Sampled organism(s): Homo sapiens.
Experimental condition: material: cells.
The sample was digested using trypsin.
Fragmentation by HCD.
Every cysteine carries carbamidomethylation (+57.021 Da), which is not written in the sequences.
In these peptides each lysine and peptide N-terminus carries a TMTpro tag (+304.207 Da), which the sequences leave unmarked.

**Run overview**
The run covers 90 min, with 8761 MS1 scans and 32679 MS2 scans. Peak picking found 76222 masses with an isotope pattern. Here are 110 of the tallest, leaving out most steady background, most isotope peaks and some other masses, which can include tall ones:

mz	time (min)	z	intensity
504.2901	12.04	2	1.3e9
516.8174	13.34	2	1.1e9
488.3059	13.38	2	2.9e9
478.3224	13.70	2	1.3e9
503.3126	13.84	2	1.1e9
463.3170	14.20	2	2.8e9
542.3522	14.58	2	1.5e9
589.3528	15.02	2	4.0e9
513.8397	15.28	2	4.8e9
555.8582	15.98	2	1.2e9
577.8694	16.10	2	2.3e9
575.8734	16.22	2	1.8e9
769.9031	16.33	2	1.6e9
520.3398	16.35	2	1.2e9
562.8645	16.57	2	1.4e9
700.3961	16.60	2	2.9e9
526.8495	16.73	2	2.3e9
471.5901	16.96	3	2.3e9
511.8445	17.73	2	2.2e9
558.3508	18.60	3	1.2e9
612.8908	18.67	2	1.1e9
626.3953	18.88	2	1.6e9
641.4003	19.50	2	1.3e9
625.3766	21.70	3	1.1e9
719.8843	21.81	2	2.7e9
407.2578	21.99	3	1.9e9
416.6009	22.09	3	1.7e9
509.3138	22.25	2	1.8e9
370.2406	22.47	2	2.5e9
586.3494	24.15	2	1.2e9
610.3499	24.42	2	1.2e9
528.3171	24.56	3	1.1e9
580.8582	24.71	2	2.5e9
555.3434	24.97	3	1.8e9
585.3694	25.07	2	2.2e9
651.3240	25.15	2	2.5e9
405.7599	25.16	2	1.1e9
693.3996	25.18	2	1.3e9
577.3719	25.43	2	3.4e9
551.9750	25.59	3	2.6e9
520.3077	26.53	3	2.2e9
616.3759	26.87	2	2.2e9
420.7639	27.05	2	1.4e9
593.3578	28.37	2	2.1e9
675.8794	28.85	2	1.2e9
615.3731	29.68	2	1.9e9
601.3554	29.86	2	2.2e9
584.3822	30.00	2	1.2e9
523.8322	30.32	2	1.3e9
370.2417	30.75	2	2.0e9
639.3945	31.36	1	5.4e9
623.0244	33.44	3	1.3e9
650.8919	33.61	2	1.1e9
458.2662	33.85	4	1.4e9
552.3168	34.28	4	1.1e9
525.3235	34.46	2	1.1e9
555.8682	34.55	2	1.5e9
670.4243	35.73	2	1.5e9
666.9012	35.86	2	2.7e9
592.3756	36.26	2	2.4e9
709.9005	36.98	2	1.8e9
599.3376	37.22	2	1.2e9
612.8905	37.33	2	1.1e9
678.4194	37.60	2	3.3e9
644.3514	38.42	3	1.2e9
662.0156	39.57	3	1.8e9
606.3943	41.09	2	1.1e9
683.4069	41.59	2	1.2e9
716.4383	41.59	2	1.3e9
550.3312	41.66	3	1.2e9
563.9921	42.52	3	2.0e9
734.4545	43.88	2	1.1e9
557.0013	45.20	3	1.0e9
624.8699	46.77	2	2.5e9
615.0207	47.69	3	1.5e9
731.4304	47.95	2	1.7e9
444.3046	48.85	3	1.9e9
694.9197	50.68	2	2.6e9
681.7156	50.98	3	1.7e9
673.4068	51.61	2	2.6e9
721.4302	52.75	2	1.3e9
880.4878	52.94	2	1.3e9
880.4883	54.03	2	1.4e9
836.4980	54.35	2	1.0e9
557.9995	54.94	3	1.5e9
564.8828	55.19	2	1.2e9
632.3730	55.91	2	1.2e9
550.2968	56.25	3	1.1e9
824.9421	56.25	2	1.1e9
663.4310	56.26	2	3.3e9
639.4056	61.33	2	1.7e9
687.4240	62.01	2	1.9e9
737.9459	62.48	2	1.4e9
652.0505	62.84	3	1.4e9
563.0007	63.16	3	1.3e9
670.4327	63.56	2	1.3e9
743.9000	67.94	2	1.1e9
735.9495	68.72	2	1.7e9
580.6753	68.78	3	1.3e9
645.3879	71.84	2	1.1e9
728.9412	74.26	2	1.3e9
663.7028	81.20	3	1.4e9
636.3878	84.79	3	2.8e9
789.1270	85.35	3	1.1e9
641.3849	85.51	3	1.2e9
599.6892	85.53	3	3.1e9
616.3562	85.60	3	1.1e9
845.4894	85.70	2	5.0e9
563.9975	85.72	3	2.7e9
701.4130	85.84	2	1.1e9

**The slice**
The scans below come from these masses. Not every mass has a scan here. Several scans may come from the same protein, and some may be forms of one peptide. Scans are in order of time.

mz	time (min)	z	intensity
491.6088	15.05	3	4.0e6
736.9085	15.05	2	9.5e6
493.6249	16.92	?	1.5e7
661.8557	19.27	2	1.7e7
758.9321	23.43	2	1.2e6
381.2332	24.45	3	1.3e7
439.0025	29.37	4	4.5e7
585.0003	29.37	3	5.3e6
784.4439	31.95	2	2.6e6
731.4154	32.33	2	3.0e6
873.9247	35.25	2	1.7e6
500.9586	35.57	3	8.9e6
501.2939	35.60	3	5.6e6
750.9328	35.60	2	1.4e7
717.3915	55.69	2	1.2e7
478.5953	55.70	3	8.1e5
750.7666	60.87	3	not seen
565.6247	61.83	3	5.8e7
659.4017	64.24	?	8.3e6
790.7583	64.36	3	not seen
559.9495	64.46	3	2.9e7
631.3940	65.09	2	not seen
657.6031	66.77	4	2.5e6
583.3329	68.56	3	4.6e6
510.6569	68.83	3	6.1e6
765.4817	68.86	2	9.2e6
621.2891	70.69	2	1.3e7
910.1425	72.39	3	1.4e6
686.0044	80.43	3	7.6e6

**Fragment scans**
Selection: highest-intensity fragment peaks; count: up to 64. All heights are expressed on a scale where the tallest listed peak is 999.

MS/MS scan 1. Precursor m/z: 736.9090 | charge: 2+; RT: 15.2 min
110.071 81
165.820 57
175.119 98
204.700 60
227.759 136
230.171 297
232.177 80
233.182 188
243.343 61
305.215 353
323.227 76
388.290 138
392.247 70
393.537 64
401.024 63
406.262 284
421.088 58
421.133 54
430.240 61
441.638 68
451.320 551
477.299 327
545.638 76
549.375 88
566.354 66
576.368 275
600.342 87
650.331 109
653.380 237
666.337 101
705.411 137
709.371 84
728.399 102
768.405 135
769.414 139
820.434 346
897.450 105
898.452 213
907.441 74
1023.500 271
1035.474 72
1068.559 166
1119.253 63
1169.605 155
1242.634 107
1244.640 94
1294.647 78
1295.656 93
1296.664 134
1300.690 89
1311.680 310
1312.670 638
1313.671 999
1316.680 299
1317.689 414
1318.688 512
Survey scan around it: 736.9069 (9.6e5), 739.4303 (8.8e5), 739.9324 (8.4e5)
Assignments: {"451.320": "y1", "653.380": "y3", "768.405": "y4", "897.450": "y5", "406.262": "b1", "477.299": "b2", "576.368": "b3", "705.411": "b4", "820.434": "b5", "728.399": "prec-NH3++", "305.215": "intact tag"}
Candidate peptides:
1. TAVEDSDK (0.99)
Protein: Proline-serine-threonine phosphatase-interacting protein 2 (PSTPIP2, Q9H939)

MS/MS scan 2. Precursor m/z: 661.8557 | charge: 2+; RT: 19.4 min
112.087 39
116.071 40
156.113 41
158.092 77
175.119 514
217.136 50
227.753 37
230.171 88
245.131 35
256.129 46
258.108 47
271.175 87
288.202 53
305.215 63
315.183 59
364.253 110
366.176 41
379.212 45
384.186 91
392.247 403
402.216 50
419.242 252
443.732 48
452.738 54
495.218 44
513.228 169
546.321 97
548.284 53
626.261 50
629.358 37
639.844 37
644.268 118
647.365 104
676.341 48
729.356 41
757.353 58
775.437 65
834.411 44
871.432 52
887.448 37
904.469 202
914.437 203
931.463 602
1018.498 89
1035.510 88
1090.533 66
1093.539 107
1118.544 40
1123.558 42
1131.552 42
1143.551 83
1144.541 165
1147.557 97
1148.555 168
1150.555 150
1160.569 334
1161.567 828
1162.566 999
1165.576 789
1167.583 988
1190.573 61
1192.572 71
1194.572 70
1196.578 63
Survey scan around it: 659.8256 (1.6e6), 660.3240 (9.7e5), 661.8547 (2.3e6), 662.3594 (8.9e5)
Assignments: {"175.119": "y1", "288.202": "y2", "419.242": "y3", "548.284": "y4", "676.341": "y5", "834.411": "y7", "931.463": "y8", "392.247": "b1", "546.321": "b3", "647.365": "b4", "904.469": "b6", "1035.510": "b7", "158.092": "y1-NH3", "271.175": "y2-NH3", "402.216": "y3-NH3", "914.437": "y8-NH3", "629.358": "b4-H2O", "887.448": "b6-NH3", "1131.552": "b8-NH3", "364.253": "a1", "256.129": "internal-PGT", "384.186": "internal-PGTQ", "513.228": "internal-PGTQE", "644.268": "internal-PGTQEM", "112.087": "imm. R-NH3", "305.215": "intact tag"}
Candidate peptides:
1. SPGTQEMLR (0.99)
Protein: DNA-directed RNA polymerase I subunit RPA1 (POLR1A, O95602)

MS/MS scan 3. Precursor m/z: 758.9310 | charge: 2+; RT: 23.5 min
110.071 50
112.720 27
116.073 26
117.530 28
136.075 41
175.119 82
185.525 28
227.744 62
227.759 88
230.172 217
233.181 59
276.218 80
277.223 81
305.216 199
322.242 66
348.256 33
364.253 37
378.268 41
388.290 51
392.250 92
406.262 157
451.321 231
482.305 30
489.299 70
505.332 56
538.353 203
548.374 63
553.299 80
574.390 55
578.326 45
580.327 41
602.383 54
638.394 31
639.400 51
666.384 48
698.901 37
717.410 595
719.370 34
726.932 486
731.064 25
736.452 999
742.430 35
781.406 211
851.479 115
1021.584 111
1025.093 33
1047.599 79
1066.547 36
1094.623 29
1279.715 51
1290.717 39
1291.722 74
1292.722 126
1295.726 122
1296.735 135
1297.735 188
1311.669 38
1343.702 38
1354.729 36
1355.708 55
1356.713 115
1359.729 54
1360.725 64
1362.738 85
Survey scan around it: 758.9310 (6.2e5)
Assignments: {"451.321": "y1", "538.353": "y2", "639.400": "y3", "736.452": "y4", "851.479": "y5", "406.262": "b1", "553.299": "b2", "666.384": "b3", "781.406": "b4", "1066.547": "b7", "1047.599": "y7-CH4SO", "489.299": "b2-CH4SO", "602.383": "b3-CH4SO", "717.410": "b4-CH4SO", "378.268": "a1", "638.394": "a3", "726.932": "prec-CH4SO++", "305.216": "intact tag"}
Candidate peptides:
1. TM[Oxidation]IDPTSK (0.99)
Protein: Beta-parvin (PARVB, Q9HBI1)

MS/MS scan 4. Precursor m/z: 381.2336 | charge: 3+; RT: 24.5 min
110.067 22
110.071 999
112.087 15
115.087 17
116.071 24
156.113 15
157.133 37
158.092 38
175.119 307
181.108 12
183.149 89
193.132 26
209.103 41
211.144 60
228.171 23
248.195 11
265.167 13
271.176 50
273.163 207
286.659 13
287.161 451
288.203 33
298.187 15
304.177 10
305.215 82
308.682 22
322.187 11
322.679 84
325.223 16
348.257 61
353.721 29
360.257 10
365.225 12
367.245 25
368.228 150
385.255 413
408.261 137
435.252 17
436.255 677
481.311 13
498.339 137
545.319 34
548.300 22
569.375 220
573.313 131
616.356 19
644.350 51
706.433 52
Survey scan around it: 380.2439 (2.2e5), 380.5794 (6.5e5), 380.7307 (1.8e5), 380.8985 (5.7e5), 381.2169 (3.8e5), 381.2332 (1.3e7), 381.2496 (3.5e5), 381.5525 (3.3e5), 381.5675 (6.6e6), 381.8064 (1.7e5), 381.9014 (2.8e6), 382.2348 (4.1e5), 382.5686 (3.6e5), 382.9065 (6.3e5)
Assignments: {"175.119": "y1", "288.203": "y2", "385.255": "y3", "193.132": "y3++", "498.339": "y4", "569.375": "y5", "706.433": "y6", "353.721": "y6++", "436.255": "b1", "573.313": "b2", "287.161": "b2++", "644.350": "b3", "322.679": "b3++", "158.092": "y1-NH3", "271.176": "y2-NH3", "367.245": "y3-H2O", "368.228": "y3-NH3", "481.311": "y4-NH3", "408.261": "a1", "545.319": "a2", "616.356": "a3", "181.108": "internal-HA-CO", "183.149": "internal-IP-CO", "209.103": "internal-HA", "211.144": "internal-IP", "322.187": "internal-HAI", "110.071": "imm. H", "112.087": "imm. R-NH3", "305.215": "intact tag"}
Candidate peptides:
1. MHAIPLR (0.99)
Protein: Guanine nucleotide-binding protein subunit beta-4 (GNB4, Q9HAV0)

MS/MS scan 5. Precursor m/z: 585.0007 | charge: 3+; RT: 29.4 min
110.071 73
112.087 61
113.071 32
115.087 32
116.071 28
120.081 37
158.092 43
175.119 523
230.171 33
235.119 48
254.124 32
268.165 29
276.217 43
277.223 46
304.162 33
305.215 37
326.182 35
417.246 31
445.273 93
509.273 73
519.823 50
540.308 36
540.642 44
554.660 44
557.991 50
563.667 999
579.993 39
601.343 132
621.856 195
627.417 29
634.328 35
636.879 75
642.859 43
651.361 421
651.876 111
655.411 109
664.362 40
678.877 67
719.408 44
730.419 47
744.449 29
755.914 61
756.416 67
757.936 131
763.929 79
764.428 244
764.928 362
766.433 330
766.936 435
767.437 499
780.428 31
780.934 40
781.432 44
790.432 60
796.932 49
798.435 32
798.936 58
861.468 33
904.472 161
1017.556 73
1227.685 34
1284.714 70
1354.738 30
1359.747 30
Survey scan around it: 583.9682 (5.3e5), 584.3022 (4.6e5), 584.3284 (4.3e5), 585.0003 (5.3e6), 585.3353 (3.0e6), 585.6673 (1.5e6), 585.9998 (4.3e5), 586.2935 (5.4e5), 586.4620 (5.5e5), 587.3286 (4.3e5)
Assignments: {"175.119": "y1", "304.162": "y2", "417.246": "y3", "651.361": "y5", "326.182": "y5++", "509.273": "b2", "719.408": "b4", "158.092": "y1-NH3", "634.328": "y5-NH3", "790.432": "y6-NH3", "904.472": "y7-NH3", "1017.556": "y8-NH3", "1227.685": "y10-NH3", "1284.714": "y11-NH3", "642.859": "y11-NH3++", "445.273": "b2-CH4SO", "655.411": "b4-CH4SO", "780.934": "b11-H2O++", "781.432": "b11-NH3++", "563.667": "prec-CH4SO+++", "268.165": "internal-GPL", "110.071": "imm. H", "112.087": "imm. R-NH3", "305.215": "intact tag"}
Candidate peptides:
1. M[Oxidation]GPLINRPHLER (0.99)
Protein: 4-trimethylaminobutyraldehyde dehydrogenase (ALDH9A1, P49189)

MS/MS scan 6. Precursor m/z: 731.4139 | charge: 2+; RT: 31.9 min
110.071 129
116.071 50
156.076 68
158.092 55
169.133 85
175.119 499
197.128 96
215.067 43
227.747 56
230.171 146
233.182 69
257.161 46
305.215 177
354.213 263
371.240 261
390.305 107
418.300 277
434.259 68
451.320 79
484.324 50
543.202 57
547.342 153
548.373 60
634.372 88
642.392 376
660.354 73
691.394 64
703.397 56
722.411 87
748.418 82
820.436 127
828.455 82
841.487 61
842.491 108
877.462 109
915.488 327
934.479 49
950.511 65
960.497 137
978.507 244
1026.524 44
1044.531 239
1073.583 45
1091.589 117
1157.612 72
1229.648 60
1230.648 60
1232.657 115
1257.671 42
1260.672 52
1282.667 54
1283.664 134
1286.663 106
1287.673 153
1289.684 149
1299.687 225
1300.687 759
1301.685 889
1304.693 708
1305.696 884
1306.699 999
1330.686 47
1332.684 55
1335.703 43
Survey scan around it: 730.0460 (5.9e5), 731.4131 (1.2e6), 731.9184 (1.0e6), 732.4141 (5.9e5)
Assignments: {"175.119": "y1", "371.240": "y3", "484.324": "y4", "642.392": "y6", "828.455": "y8", "915.488": "y9", "1044.531": "y10", "418.300": "b1", "547.342": "b2", "634.372": "b3", "691.394": "b4", "820.436": "b5", "877.462": "b6", "978.507": "b7", "1091.589": "b8", "158.092": "y1-NH3", "257.161": "y2-NH3", "354.213": "y3-NH3", "1026.524": "y10-H2O", "960.497": "b7-H2O", "1073.583": "b8-H2O", "390.305": "a1", "950.511": "a7", "722.411": "prec-H2O++", "305.215": "intact tag"}
Candidate peptides:
1. IESGEGTIPVR (0.99)
Protein: Double-stranded RNA-specific editase 1 (ADARB1, P78563)

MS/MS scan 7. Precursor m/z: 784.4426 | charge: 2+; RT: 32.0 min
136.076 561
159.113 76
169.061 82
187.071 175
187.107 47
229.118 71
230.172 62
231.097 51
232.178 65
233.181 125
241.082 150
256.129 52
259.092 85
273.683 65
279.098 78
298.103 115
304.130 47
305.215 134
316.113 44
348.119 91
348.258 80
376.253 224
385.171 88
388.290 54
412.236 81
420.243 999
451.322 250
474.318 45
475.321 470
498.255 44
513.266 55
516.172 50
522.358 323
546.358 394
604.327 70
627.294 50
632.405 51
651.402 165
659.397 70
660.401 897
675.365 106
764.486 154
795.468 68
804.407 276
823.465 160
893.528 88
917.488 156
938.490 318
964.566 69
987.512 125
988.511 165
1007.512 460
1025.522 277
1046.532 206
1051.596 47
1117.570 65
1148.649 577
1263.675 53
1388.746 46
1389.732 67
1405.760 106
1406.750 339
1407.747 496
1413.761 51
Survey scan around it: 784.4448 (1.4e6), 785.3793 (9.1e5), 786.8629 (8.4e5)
Assignments: {"451.322": "y1", "522.358": "y2", "651.402": "y3", "764.486": "y4", "893.528": "y5", "964.566": "y6", "1051.596": "y7", "1148.649": "y8", "420.243": "b1", "604.327": "b3", "675.365": "b4", "804.407": "b5", "917.488": "b6", "1046.532": "b7", "1117.570": "b8", "256.129": "internal-PSA", "385.171": "internal-PSAE", "498.255": "internal-PSAEL", "305.215": "intact tag"}
Candidate peptides:
1. DPSAELEAK (0.99)
Protein: Espin (ESPN, B1AK53)

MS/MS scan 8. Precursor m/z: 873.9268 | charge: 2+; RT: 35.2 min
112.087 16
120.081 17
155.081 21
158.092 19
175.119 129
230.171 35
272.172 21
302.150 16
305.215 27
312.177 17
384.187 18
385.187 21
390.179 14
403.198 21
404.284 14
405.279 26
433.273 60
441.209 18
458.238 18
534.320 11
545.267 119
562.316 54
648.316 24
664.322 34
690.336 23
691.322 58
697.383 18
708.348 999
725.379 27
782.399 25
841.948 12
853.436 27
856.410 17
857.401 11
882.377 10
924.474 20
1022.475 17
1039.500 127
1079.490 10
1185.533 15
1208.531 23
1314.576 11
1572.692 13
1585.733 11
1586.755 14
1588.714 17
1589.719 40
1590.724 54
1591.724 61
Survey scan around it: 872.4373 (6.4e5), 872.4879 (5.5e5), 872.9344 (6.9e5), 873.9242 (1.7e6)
Assignments: {"175.119": "y1", "708.348": "y6", "1022.475": "y10", "1185.533": "y11", "1314.576": "y12", "433.273": "b1", "562.316": "b2", "725.379": "b3", "782.399": "b4", "853.436": "b5", "924.474": "b6", "1039.500": "b7", "158.092": "y1-NH3", "390.179": "y3-NH3", "690.336": "y6-H2O", "691.322": "y6-NH3", "405.279": "a1", "534.320": "a2", "697.383": "a3", "155.081": "internal-PG", "302.150": "internal-PGF", "403.198": "internal-PGFT", "112.087": "imm. R-NH3", "120.081": "imm. F", "305.215": "intact tag"}
Candidate peptides:
1. QEYGAADPGFTMR (0.99)
Protein: Leucine-rich repeat and calponin homology domain-containing protein 2 (LRCH2, Q5VUJ6)

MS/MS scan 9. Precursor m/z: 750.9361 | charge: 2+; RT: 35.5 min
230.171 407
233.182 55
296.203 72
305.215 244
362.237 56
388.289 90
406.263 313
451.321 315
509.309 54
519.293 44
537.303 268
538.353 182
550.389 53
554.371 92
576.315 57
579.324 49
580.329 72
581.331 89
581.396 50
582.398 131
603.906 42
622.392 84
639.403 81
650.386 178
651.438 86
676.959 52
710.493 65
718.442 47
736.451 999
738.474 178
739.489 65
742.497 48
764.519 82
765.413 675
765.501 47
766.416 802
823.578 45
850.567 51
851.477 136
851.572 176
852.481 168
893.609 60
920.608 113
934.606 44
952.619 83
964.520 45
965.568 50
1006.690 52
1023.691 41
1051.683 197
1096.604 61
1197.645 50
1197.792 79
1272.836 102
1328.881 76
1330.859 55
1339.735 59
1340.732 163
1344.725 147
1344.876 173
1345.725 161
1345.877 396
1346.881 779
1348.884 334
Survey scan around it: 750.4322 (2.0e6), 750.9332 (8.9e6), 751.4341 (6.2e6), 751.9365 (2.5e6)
Against scan 3, this peptide measures about 15.99 Da lighter. Recurring here: that scan's b1, y1, y2, y3, y4 and y5. Shifted by that mass: that scan's b2 to 537.303, b3 to 650.386, b4 to 765.413.
Assignments: {"451.321": "y1", "538.353": "y2", "639.403": "y3", "736.451": "y4", "851.477": "y5", "406.263": "b1", "537.303": "b2", "650.386": "b3", "765.413": "b4", "718.442": "y4-H2O", "519.293": "b2-H2O", "509.309": "a2", "622.392": "a3", "305.215": "intact tag"}
Candidate peptides:
1. TMIDPTSK (0.99)
Protein: Beta-parvin (PARVB, Q9HBI1)

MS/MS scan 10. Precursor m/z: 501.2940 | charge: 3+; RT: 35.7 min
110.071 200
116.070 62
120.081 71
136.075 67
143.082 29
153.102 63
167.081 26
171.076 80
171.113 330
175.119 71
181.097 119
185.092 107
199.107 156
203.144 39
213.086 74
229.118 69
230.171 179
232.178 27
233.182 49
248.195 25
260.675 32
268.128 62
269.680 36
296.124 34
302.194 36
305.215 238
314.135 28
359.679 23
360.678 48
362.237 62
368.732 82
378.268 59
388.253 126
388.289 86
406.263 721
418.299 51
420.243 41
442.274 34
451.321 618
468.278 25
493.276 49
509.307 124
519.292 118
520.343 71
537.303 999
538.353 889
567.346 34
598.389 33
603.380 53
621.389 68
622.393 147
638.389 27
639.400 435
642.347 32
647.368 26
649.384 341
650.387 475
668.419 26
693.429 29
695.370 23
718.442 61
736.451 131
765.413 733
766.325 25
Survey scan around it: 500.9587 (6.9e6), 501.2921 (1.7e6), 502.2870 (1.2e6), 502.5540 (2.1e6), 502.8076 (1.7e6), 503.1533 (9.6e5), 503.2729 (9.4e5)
Assignments: {"451.321": "y1", "538.353": "y2", "269.680": "y2++", "639.400": "y3", "736.451": "y4", "368.732": "y4++", "406.263": "b1", "537.303": "b2", "650.387": "b3", "765.413": "b4", "520.343": "y2-H2O", "260.675": "y2-H2O++", "621.389": "y3-H2O", "718.442": "y4-H2O", "519.292": "b2-H2O", "378.268": "a1", "509.307": "a2", "622.393": "a3", "171.113": "internal-PT-CO", "181.097": "internal-PT-H2O", "185.092": "internal-DP-CO", "199.107": "internal-PT", "213.086": "internal-DP", "229.118": "internal-ID", "296.124": "internal-DPT-H2O", "314.135": "internal-DPT", "305.215": "intact tag"}
Candidate peptides:
1. TMIDPTSK picked at isotope +1 (0.99)
Protein: Beta-parvin (PARVB, Q9HBI1)

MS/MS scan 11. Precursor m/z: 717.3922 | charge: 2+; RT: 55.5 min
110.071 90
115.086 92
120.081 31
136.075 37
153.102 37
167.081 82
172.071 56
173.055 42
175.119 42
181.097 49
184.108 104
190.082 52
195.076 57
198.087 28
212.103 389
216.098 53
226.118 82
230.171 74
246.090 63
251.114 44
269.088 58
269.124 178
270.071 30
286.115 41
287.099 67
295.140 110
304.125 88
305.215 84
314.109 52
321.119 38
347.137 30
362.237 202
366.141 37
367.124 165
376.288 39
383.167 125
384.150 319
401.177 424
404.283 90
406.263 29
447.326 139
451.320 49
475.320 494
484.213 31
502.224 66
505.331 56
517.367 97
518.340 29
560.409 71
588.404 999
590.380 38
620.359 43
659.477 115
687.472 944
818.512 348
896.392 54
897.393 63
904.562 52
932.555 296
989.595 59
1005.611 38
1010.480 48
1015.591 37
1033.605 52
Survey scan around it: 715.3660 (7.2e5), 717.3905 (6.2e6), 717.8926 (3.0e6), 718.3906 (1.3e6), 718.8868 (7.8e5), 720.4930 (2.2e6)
Assignments: {"190.082": "y2", "304.125": "y3", "401.177": "y4", "502.224": "y5", "362.237": "b1", "475.320": "b2", "588.404": "b3", "687.472": "b4", "818.512": "b5", "932.555": "b6", "1033.605": "b7", "172.071": "y2-H2O", "173.055": "y2-NH3", "286.115": "y3-H2O", "287.099": "y3-NH3", "383.167": "y4-H2O", "384.150": "y4-NH3", "484.213": "y5-H2O", "1015.591": "b7-H2O", "447.326": "a2", "560.409": "a3", "659.477": "a4", "904.562": "a6", "1005.611": "a7", "184.108": "internal-PN-CO", "198.087": "internal-NT-H2O", "212.103": "internal-PN", "216.098": "internal-NT", "246.090": "internal-MN", "269.124": "internal-PNG", "347.137": "internal-MNT", "305.215": "intact tag"}
Candidate peptides:
1. GILVMNTPNGN (0.99)
Protein: D-3-phosphoglycerate dehydrogenase (PHGDH, O43175)

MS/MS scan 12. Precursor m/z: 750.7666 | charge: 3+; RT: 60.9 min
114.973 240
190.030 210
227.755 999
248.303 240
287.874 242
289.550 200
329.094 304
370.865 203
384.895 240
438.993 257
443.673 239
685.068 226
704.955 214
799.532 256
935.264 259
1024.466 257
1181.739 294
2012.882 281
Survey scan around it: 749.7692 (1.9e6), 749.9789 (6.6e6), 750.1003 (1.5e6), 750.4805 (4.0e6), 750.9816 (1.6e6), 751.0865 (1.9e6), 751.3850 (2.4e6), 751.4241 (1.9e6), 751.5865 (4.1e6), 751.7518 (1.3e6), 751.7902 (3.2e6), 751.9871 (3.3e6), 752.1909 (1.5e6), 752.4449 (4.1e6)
Assignments: -
Candidate peptides: unknown

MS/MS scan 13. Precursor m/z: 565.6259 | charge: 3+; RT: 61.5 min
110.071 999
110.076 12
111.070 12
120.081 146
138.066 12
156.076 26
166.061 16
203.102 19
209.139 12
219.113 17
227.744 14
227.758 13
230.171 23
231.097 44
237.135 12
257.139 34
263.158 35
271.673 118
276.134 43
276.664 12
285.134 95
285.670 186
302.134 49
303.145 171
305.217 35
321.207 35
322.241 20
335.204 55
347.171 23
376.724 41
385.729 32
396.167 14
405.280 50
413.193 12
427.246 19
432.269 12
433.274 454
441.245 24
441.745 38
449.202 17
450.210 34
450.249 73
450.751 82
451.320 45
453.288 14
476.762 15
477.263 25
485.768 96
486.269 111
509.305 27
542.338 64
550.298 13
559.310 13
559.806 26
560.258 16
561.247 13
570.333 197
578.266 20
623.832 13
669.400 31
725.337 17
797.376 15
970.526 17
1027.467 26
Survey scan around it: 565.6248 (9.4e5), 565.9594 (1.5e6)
Assignments: {"303.145": "y2", "450.210": "y3", "725.337": "y5", "433.274": "b1", "570.333": "b2", "285.670": "b2++", "669.400": "b3", "335.204": "b3++", "385.729": "b4++", "450.249": "b5++", "970.526": "b6", "485.768": "b6++", "285.134": "y2-H2O", "561.247": "y4-NH3", "276.664": "b2-H2O++", "376.724": "b4-H2O++", "441.245": "b5-H2O++", "476.762": "b6-H2O++", "550.298": "b7-H2O++", "405.280": "a1", "542.338": "a2", "203.102": "internal-TE-CO", "209.139": "internal-HV-CO", "219.113": "internal-AF", "231.097": "internal-TE", "237.135": "internal-HV", "276.134": "internal-FQ", "302.134": "internal-TEA", "347.171": "internal-AFQ", "413.193": "internal-QFH", "449.202": "internal-TEAF", "110.071": "imm. H", "120.081": "imm. F", "305.217": "intact tag", "450.751": "b5++ 13C", "486.269": "b6++ 13C"}
Candidate peptides:
1. QHVTEAFQFHF (0.99)
Protein: D-3-phosphoglycerate dehydrogenase (PHGDH, O43175)

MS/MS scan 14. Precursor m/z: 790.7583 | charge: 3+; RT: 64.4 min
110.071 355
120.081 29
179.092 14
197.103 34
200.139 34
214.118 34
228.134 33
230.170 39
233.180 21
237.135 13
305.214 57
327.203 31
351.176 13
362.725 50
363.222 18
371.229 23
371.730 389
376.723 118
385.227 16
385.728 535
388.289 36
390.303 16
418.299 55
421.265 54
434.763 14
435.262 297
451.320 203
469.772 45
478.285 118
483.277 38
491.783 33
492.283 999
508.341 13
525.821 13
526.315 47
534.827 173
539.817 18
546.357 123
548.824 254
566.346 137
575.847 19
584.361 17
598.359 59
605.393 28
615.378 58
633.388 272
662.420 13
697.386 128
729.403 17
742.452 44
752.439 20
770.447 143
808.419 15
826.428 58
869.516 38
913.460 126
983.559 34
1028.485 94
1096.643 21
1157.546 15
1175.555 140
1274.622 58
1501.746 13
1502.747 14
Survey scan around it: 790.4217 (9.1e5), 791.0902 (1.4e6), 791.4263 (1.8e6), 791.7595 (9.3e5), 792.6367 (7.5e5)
Assignments: {"451.320": "y1", "566.346": "y2", "697.386": "y3", "826.428": "y4", "913.460": "y5", "1028.485": "y6", "1175.555": "y7", "1274.622": "y8", "1501.746": "y10", "418.299": "b1", "546.357": "b2", "633.388": "b3", "770.447": "b4", "385.728": "b4++", "869.516": "b5", "435.262": "b5++", "983.559": "b6", "492.283": "b6++", "1096.643": "b7", "548.824": "b7++", "598.359": "b8++", "729.403": "b10++", "808.419": "y4-H2O", "1157.546": "y7-H2O", "615.378": "b3-H2O", "752.439": "b4-H2O", "376.723": "b4-H2O++", "483.277": "b6-H2O++", "539.817": "b7-H2O++", "390.303": "a1", "605.393": "a3", "742.452": "a4", "200.139": "internal-NI-CO", "214.118": "internal-VN", "228.134": "internal-NI", "237.135": "internal-HV", "327.203": "internal-VNI", "351.176": "internal-HVN", "110.071": "imm. H", "120.081": "imm. F", "305.214": "intact tag", "1502.747": "y10 13C"}
Candidate peptides:
1. LQSHVNIVFDSEMDK (0.99)
Protein: DNA-directed RNA polymerase I subunit RPA1 (POLR1A, O95602)

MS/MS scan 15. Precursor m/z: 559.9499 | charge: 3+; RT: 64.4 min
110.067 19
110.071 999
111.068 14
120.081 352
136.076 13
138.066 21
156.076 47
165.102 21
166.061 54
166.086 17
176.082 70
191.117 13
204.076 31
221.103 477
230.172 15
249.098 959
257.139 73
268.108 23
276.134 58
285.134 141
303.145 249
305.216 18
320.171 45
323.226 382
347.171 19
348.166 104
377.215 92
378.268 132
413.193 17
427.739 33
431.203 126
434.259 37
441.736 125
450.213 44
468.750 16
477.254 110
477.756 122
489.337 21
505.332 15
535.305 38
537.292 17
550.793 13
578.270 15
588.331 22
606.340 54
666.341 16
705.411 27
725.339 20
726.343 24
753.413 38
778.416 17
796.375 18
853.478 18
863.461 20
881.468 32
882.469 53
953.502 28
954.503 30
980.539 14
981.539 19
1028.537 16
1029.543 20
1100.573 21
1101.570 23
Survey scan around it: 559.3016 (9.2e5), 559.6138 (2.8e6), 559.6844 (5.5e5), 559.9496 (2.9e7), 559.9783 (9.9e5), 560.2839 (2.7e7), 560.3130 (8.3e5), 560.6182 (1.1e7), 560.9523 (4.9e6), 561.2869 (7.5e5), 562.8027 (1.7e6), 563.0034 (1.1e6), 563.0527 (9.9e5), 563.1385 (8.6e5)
Against scan 13, the neutral mass is about 17.03 Da lighter. Shared peaks include that scan's y2, y3 and y5. Moved by the same mass, divided by the ion's charge: that scan's b4++ to 377.215, b5++ to 441.736, b6 to 953.502, b6++ to 477.254.
Assignments: {"166.086": "y1", "303.145": "y2", "450.213": "y3", "578.270": "y4", "725.339": "y5", "796.375": "y6", "753.413": "b4", "377.215": "b4++", "882.469": "b5", "441.736": "b5++", "953.502": "b6", "477.254": "b6++", "1100.573": "b7", "550.793": "b7++", "285.134": "y2-H2O", "347.171": "internal-AFQ", "413.193": "internal-QFH", "110.071": "imm. H", "120.081": "imm. F", "305.216": "intact tag", "477.756": "b6++ 13C", "954.503": "b6 13C", "1101.570": "b7 13C"}
Candidate peptides:
1. Q[Ammonia-loss]HVTEAFQFHF (0.70)
Protein: D-3-phosphoglycerate dehydrogenase (PHGDH, O43175), if the peptide is right

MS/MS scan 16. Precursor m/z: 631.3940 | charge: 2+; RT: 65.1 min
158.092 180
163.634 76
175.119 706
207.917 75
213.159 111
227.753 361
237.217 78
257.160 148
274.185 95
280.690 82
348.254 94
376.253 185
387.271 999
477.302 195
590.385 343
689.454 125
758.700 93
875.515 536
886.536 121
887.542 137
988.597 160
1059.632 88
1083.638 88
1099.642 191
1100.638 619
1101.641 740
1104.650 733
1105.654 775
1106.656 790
Assignments: {"175.119": "y1", "274.185": "y2", "387.271": "y3", "886.536": "y8", "376.253": "b1", "477.302": "b2", "590.385": "b3", "689.454": "b4", "875.515": "b6", "988.597": "b7", "158.092": "y1-NH3", "257.160": "y2-NH3", "348.254": "a1", "213.159": "internal-LV", "887.542": "y8 13C"}
Candidate peptides:
1. ATLVADLVR (0.99)
Protein: Codanin-1 (CDAN1, Q8IWY9)

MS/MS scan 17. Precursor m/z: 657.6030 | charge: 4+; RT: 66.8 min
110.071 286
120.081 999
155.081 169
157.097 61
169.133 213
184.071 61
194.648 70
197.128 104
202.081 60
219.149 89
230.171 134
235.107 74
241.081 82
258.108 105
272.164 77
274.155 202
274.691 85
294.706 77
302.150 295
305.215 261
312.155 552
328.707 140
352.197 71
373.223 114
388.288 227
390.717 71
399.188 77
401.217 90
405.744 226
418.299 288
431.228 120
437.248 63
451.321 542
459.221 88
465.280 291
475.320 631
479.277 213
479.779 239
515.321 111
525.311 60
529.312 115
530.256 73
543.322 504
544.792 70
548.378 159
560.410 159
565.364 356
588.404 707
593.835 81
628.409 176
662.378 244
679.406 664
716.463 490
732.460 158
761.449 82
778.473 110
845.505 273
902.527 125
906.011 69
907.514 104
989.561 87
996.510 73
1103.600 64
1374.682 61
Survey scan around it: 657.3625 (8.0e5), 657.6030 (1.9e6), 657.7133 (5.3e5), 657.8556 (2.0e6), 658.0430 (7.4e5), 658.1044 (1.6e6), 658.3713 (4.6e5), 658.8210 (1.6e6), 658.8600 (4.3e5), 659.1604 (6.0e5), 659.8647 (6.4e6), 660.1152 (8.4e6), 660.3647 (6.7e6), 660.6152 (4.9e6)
Assignments: {"451.321": "y1", "565.364": "y2", "679.406": "y3", "778.473": "y4", "418.299": "b1", "475.320": "b2", "588.404": "b3", "716.463": "b4", "845.505": "b5", "902.527": "b6", "989.561": "b7", "1103.600": "b8", "662.378": "y3-NH3", "761.449": "y4-NH3", "1374.682": "b11-NH3", "560.410": "a3", "169.133": "internal-PV-CO", "184.071": "internal-SN-H2O", "197.128": "internal-PV", "202.081": "internal-SN", "258.108": "internal-QE", "312.155": "internal-PVD", "399.188": "internal-SPVD", "459.221": "internal-PVDF", "120.081": "imm. F", "305.215": "intact tag"}
Candidate peptides:
1. LGLQEGSNNSSPVDFVNNK (0.99)
Protein: Sperm-associated antigen 5 (SPAG5, Q96R06)

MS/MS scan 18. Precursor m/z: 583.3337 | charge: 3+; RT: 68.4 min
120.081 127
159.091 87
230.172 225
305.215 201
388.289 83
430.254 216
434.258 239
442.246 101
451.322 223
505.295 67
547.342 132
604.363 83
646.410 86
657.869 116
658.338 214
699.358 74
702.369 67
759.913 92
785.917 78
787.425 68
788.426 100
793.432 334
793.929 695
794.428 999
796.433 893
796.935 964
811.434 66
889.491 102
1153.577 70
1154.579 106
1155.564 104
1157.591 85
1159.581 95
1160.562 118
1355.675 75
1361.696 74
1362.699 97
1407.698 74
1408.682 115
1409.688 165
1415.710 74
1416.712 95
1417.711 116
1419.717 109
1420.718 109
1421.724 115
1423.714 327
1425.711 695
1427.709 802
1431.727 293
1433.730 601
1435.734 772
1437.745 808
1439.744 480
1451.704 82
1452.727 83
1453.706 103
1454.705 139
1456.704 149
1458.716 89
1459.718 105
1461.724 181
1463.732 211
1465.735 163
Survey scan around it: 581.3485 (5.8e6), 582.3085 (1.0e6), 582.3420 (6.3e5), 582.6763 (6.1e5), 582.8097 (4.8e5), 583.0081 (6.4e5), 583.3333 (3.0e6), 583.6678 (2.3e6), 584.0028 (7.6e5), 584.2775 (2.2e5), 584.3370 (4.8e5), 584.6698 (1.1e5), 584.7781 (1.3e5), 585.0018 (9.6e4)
Assignments: -
Candidate peptides: no peptide assigned

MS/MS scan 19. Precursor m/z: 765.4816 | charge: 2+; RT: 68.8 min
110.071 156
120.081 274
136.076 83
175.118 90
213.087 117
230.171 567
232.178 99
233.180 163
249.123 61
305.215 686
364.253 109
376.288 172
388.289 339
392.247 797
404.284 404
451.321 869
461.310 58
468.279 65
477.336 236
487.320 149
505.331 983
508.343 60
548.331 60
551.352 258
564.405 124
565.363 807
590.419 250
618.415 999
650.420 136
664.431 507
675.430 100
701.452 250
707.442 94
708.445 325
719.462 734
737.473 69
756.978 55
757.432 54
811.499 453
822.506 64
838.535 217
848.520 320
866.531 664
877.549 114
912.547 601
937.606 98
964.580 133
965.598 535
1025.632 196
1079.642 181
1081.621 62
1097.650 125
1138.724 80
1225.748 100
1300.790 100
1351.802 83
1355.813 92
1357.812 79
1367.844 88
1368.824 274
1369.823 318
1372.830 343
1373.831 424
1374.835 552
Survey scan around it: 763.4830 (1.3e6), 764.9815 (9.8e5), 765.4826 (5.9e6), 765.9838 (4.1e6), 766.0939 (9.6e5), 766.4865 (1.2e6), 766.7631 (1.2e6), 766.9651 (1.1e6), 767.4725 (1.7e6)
Assignments: {"451.321": "y1", "565.363": "y2", "664.431": "y3", "811.499": "y4", "912.547": "y5", "1025.632": "y6", "1138.724": "y7", "392.247": "b1", "505.331": "b2", "618.415": "b3", "719.462": "b4", "866.531": "b5", "965.598": "b6", "1079.642": "b7", "548.331": "y2-NH3", "487.320": "b2-H2O", "701.452": "b4-H2O", "848.520": "b5-H2O", "364.253": "a1", "477.336": "a2", "590.419": "a3", "838.535": "a5", "937.606": "a6", "249.123": "internal-TF", "120.081": "imm. F", "305.215": "intact tag"}
Candidate peptides:
1. SLITFVNK (0.99)
Protein: Beta-parvin (PARVB, Q9HBI1)

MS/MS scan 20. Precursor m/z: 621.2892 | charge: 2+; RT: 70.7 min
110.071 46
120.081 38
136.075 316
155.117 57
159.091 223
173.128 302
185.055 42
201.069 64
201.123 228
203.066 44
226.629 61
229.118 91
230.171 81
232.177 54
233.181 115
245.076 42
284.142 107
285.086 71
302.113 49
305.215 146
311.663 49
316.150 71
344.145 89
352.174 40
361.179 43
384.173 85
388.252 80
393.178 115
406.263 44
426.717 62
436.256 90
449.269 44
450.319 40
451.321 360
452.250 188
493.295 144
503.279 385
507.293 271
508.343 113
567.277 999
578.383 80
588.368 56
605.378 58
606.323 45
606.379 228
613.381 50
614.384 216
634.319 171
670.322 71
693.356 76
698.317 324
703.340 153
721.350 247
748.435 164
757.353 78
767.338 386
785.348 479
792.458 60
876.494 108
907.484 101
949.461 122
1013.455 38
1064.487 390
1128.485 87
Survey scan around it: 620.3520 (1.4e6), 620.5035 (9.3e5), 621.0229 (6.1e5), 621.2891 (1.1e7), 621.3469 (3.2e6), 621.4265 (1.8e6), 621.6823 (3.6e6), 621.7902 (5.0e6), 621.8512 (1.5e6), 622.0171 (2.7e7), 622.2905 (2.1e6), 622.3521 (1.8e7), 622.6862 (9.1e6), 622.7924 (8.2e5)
Assignments: -
Candidate peptides: no peptide assigned

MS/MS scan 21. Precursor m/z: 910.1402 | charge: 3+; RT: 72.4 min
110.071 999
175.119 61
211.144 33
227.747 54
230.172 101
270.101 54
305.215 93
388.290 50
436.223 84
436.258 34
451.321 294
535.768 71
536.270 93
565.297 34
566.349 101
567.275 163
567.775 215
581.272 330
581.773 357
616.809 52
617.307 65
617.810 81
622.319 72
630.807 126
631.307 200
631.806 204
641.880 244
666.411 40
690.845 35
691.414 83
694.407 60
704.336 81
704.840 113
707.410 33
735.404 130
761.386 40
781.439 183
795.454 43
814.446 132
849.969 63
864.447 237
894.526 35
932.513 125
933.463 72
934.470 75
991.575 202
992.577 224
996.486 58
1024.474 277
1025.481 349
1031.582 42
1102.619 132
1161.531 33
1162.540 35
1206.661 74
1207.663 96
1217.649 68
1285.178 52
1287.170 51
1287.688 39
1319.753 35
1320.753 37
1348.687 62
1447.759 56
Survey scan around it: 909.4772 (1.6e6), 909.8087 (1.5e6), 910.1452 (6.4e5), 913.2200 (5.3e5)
Assignments: {"451.321": "y1", "566.349": "y2", "694.407": "y3", "781.439": "y4", "894.526": "y5", "991.575": "y6", "1206.661": "y9", "1319.753": "y10", "436.258": "b1", "565.297": "b2", "622.319": "b3", "735.404": "b4", "864.447": "b5", "1024.474": "b6", "1161.531": "b7", "581.272": "b7++", "630.807": "b8++", "704.336": "b9++", "707.410": "a4", "996.486": "a6", "211.144": "internal-PL", "110.071": "imm. H", "305.215": "intact tag", "581.773": "b7++ 13C", "631.307": "b8++ 13C", "631.806": "b8++ 13C2", "704.840": "b9++ 13C", "992.577": "y6 13C", "1025.481": "b6 13C", "1162.540": "b7 13C", "1207.663": "y9 13C", "1320.753": "y10 13C"}
Candidate peptides:
1. MEGLECHVFIGGTPLSQDK picked at isotope +2 (0.99)
Protein: Probable ATP-dependent RNA helicase DDX20 (DDX20, Q9UHI6)

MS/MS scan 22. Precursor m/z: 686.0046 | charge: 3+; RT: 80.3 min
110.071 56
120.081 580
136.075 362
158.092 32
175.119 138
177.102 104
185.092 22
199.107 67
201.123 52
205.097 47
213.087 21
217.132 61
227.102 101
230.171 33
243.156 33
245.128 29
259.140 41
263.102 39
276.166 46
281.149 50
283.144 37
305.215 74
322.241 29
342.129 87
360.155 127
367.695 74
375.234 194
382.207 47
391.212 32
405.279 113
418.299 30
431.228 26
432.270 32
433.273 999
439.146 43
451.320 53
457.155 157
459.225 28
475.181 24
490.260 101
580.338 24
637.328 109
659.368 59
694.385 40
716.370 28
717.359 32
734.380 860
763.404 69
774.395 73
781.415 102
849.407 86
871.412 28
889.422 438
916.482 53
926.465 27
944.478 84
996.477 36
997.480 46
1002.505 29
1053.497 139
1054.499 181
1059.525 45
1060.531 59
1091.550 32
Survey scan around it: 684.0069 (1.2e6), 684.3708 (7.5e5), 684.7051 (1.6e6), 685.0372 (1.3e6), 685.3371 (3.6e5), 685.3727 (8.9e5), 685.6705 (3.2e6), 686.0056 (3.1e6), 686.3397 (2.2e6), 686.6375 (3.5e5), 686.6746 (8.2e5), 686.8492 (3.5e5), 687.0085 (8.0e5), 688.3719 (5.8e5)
Assignments: {"175.119": "y1", "276.166": "y2", "375.234": "y3", "490.260": "y4", "637.328": "y5", "734.380": "y6", "367.695": "y6++", "849.407": "y7", "996.477": "y8", "1053.497": "y9", "433.273": "b1", "659.368": "b3", "774.395": "b4", "889.422": "b5", "1002.505": "b6", "1059.525": "b7", "158.092": "y1-NH3", "259.140": "y2-NH3", "716.370": "y6-H2O", "717.359": "y6-NH3", "871.412": "b5-H2O", "405.279": "a1", "177.102": "internal-GF-CO", "185.092": "internal-DP-CO", "199.107": "internal-PE-CO", "201.123": "internal-VT", "205.097": "internal-GF", "213.087": "internal-DP", "217.132": "internal-PF-CO", "227.102": "internal-PE", "245.128": "internal-PF", "263.102": "internal-FD", "342.129": "internal-PED", "360.155": "internal-FDP", "457.155": "internal-PEDD", "459.225": "internal-PFDV", "475.181": "internal-DPFD", "120.081": "imm. F", "305.215": "intact tag", "997.480": "y8 13C", "1054.499": "y9 13C", "1060.531": "b7 13C"}
Candidate peptides:
1. QPEDDLGFDPFDVTR picked at isotope +1 (0.99)
Protein: CCR4-NOT transcription complex subunit 4 (CNOT4, O95628)

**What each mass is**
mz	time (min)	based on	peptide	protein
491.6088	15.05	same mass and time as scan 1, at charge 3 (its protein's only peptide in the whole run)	TAVEDSDK	PSTPIP2 (rests on one peptide)
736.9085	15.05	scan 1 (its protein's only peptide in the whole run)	TAVEDSDK	PSTPIP2 (rests on one peptide)
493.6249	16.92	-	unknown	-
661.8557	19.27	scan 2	SPGTQEMLR	POLR1A
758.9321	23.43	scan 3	TM[Oxidation]IDPTSK	PARVB
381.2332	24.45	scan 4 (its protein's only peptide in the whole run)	MHAIPLR	GNB4 (rests on one peptide)
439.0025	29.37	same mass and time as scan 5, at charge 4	M[Oxidation]GPLINRPHLER	ALDH9A1
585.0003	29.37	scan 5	M[Oxidation]GPLINRPHLER	ALDH9A1
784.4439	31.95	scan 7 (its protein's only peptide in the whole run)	DPSAELEAK	ESPN (rests on one peptide)
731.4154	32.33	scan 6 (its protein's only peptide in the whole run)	IESGEGTIPVR	ADARB1 (rests on one peptide)
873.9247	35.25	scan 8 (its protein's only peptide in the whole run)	QEYGAADPGFTMR	LRCH2 (rests on one peptide)
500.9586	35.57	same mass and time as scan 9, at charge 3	TMIDPTSK	PARVB
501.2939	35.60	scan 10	TMIDPTSK picked at isotope +1	PARVB
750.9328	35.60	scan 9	TMIDPTSK	PARVB
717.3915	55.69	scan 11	GILVMNTPNGN	PHGDH
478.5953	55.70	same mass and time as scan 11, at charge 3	GILVMNTPNGN	PHGDH
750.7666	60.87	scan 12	unknown	-
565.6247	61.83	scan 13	QHVTEAFQFHF	PHGDH
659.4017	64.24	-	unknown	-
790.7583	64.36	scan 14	LQSHVNIVFDSEMDK	POLR1A
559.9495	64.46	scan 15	Q[Ammonia-loss]HVTEAFQFHF (uncertain)	PHGDH, if the peptide is right
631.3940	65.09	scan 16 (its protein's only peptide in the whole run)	ATLVADLVR	CDAN1 (rests on one peptide)
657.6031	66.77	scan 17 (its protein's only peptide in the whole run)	LGLQEGSNNSSPVDFVNNK	SPAG5 (rests on one peptide)
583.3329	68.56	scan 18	unknown	-
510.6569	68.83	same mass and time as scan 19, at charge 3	SLITFVNK	PARVB
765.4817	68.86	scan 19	SLITFVNK	PARVB
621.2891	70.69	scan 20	unknown	-
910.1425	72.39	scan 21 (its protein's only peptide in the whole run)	MEGLECHVFIGGTPLSQDK picked at isotope +2	DDX20 (rests on one peptide)
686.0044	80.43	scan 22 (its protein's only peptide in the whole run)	QPEDDLGFDPFDVTR picked at isotope +1	CNOT4 (rests on one peptide)

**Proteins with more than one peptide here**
- Scans 2 and 14: 2 peptides of DNA-directed RNA polymerase I subunit RPA1 (POLR1A, O95602). These scans cover residues 394-408 and 1114-1122 of its 1720 residues.
- Scans 3, 9, 10 and 19: 2 peptides of Beta-parvin (PARVB, Q9HBI1). These scans cover residues 74-81 and 259-266 of its 364 residues.
- Scans 11 and 13: 2 peptides of D-3-phosphoglycerate dehydrogenase (PHGDH, O43175). These scans cover residues 92-102 and 523-533 of its 533 residues. Scan 15 may belong here too.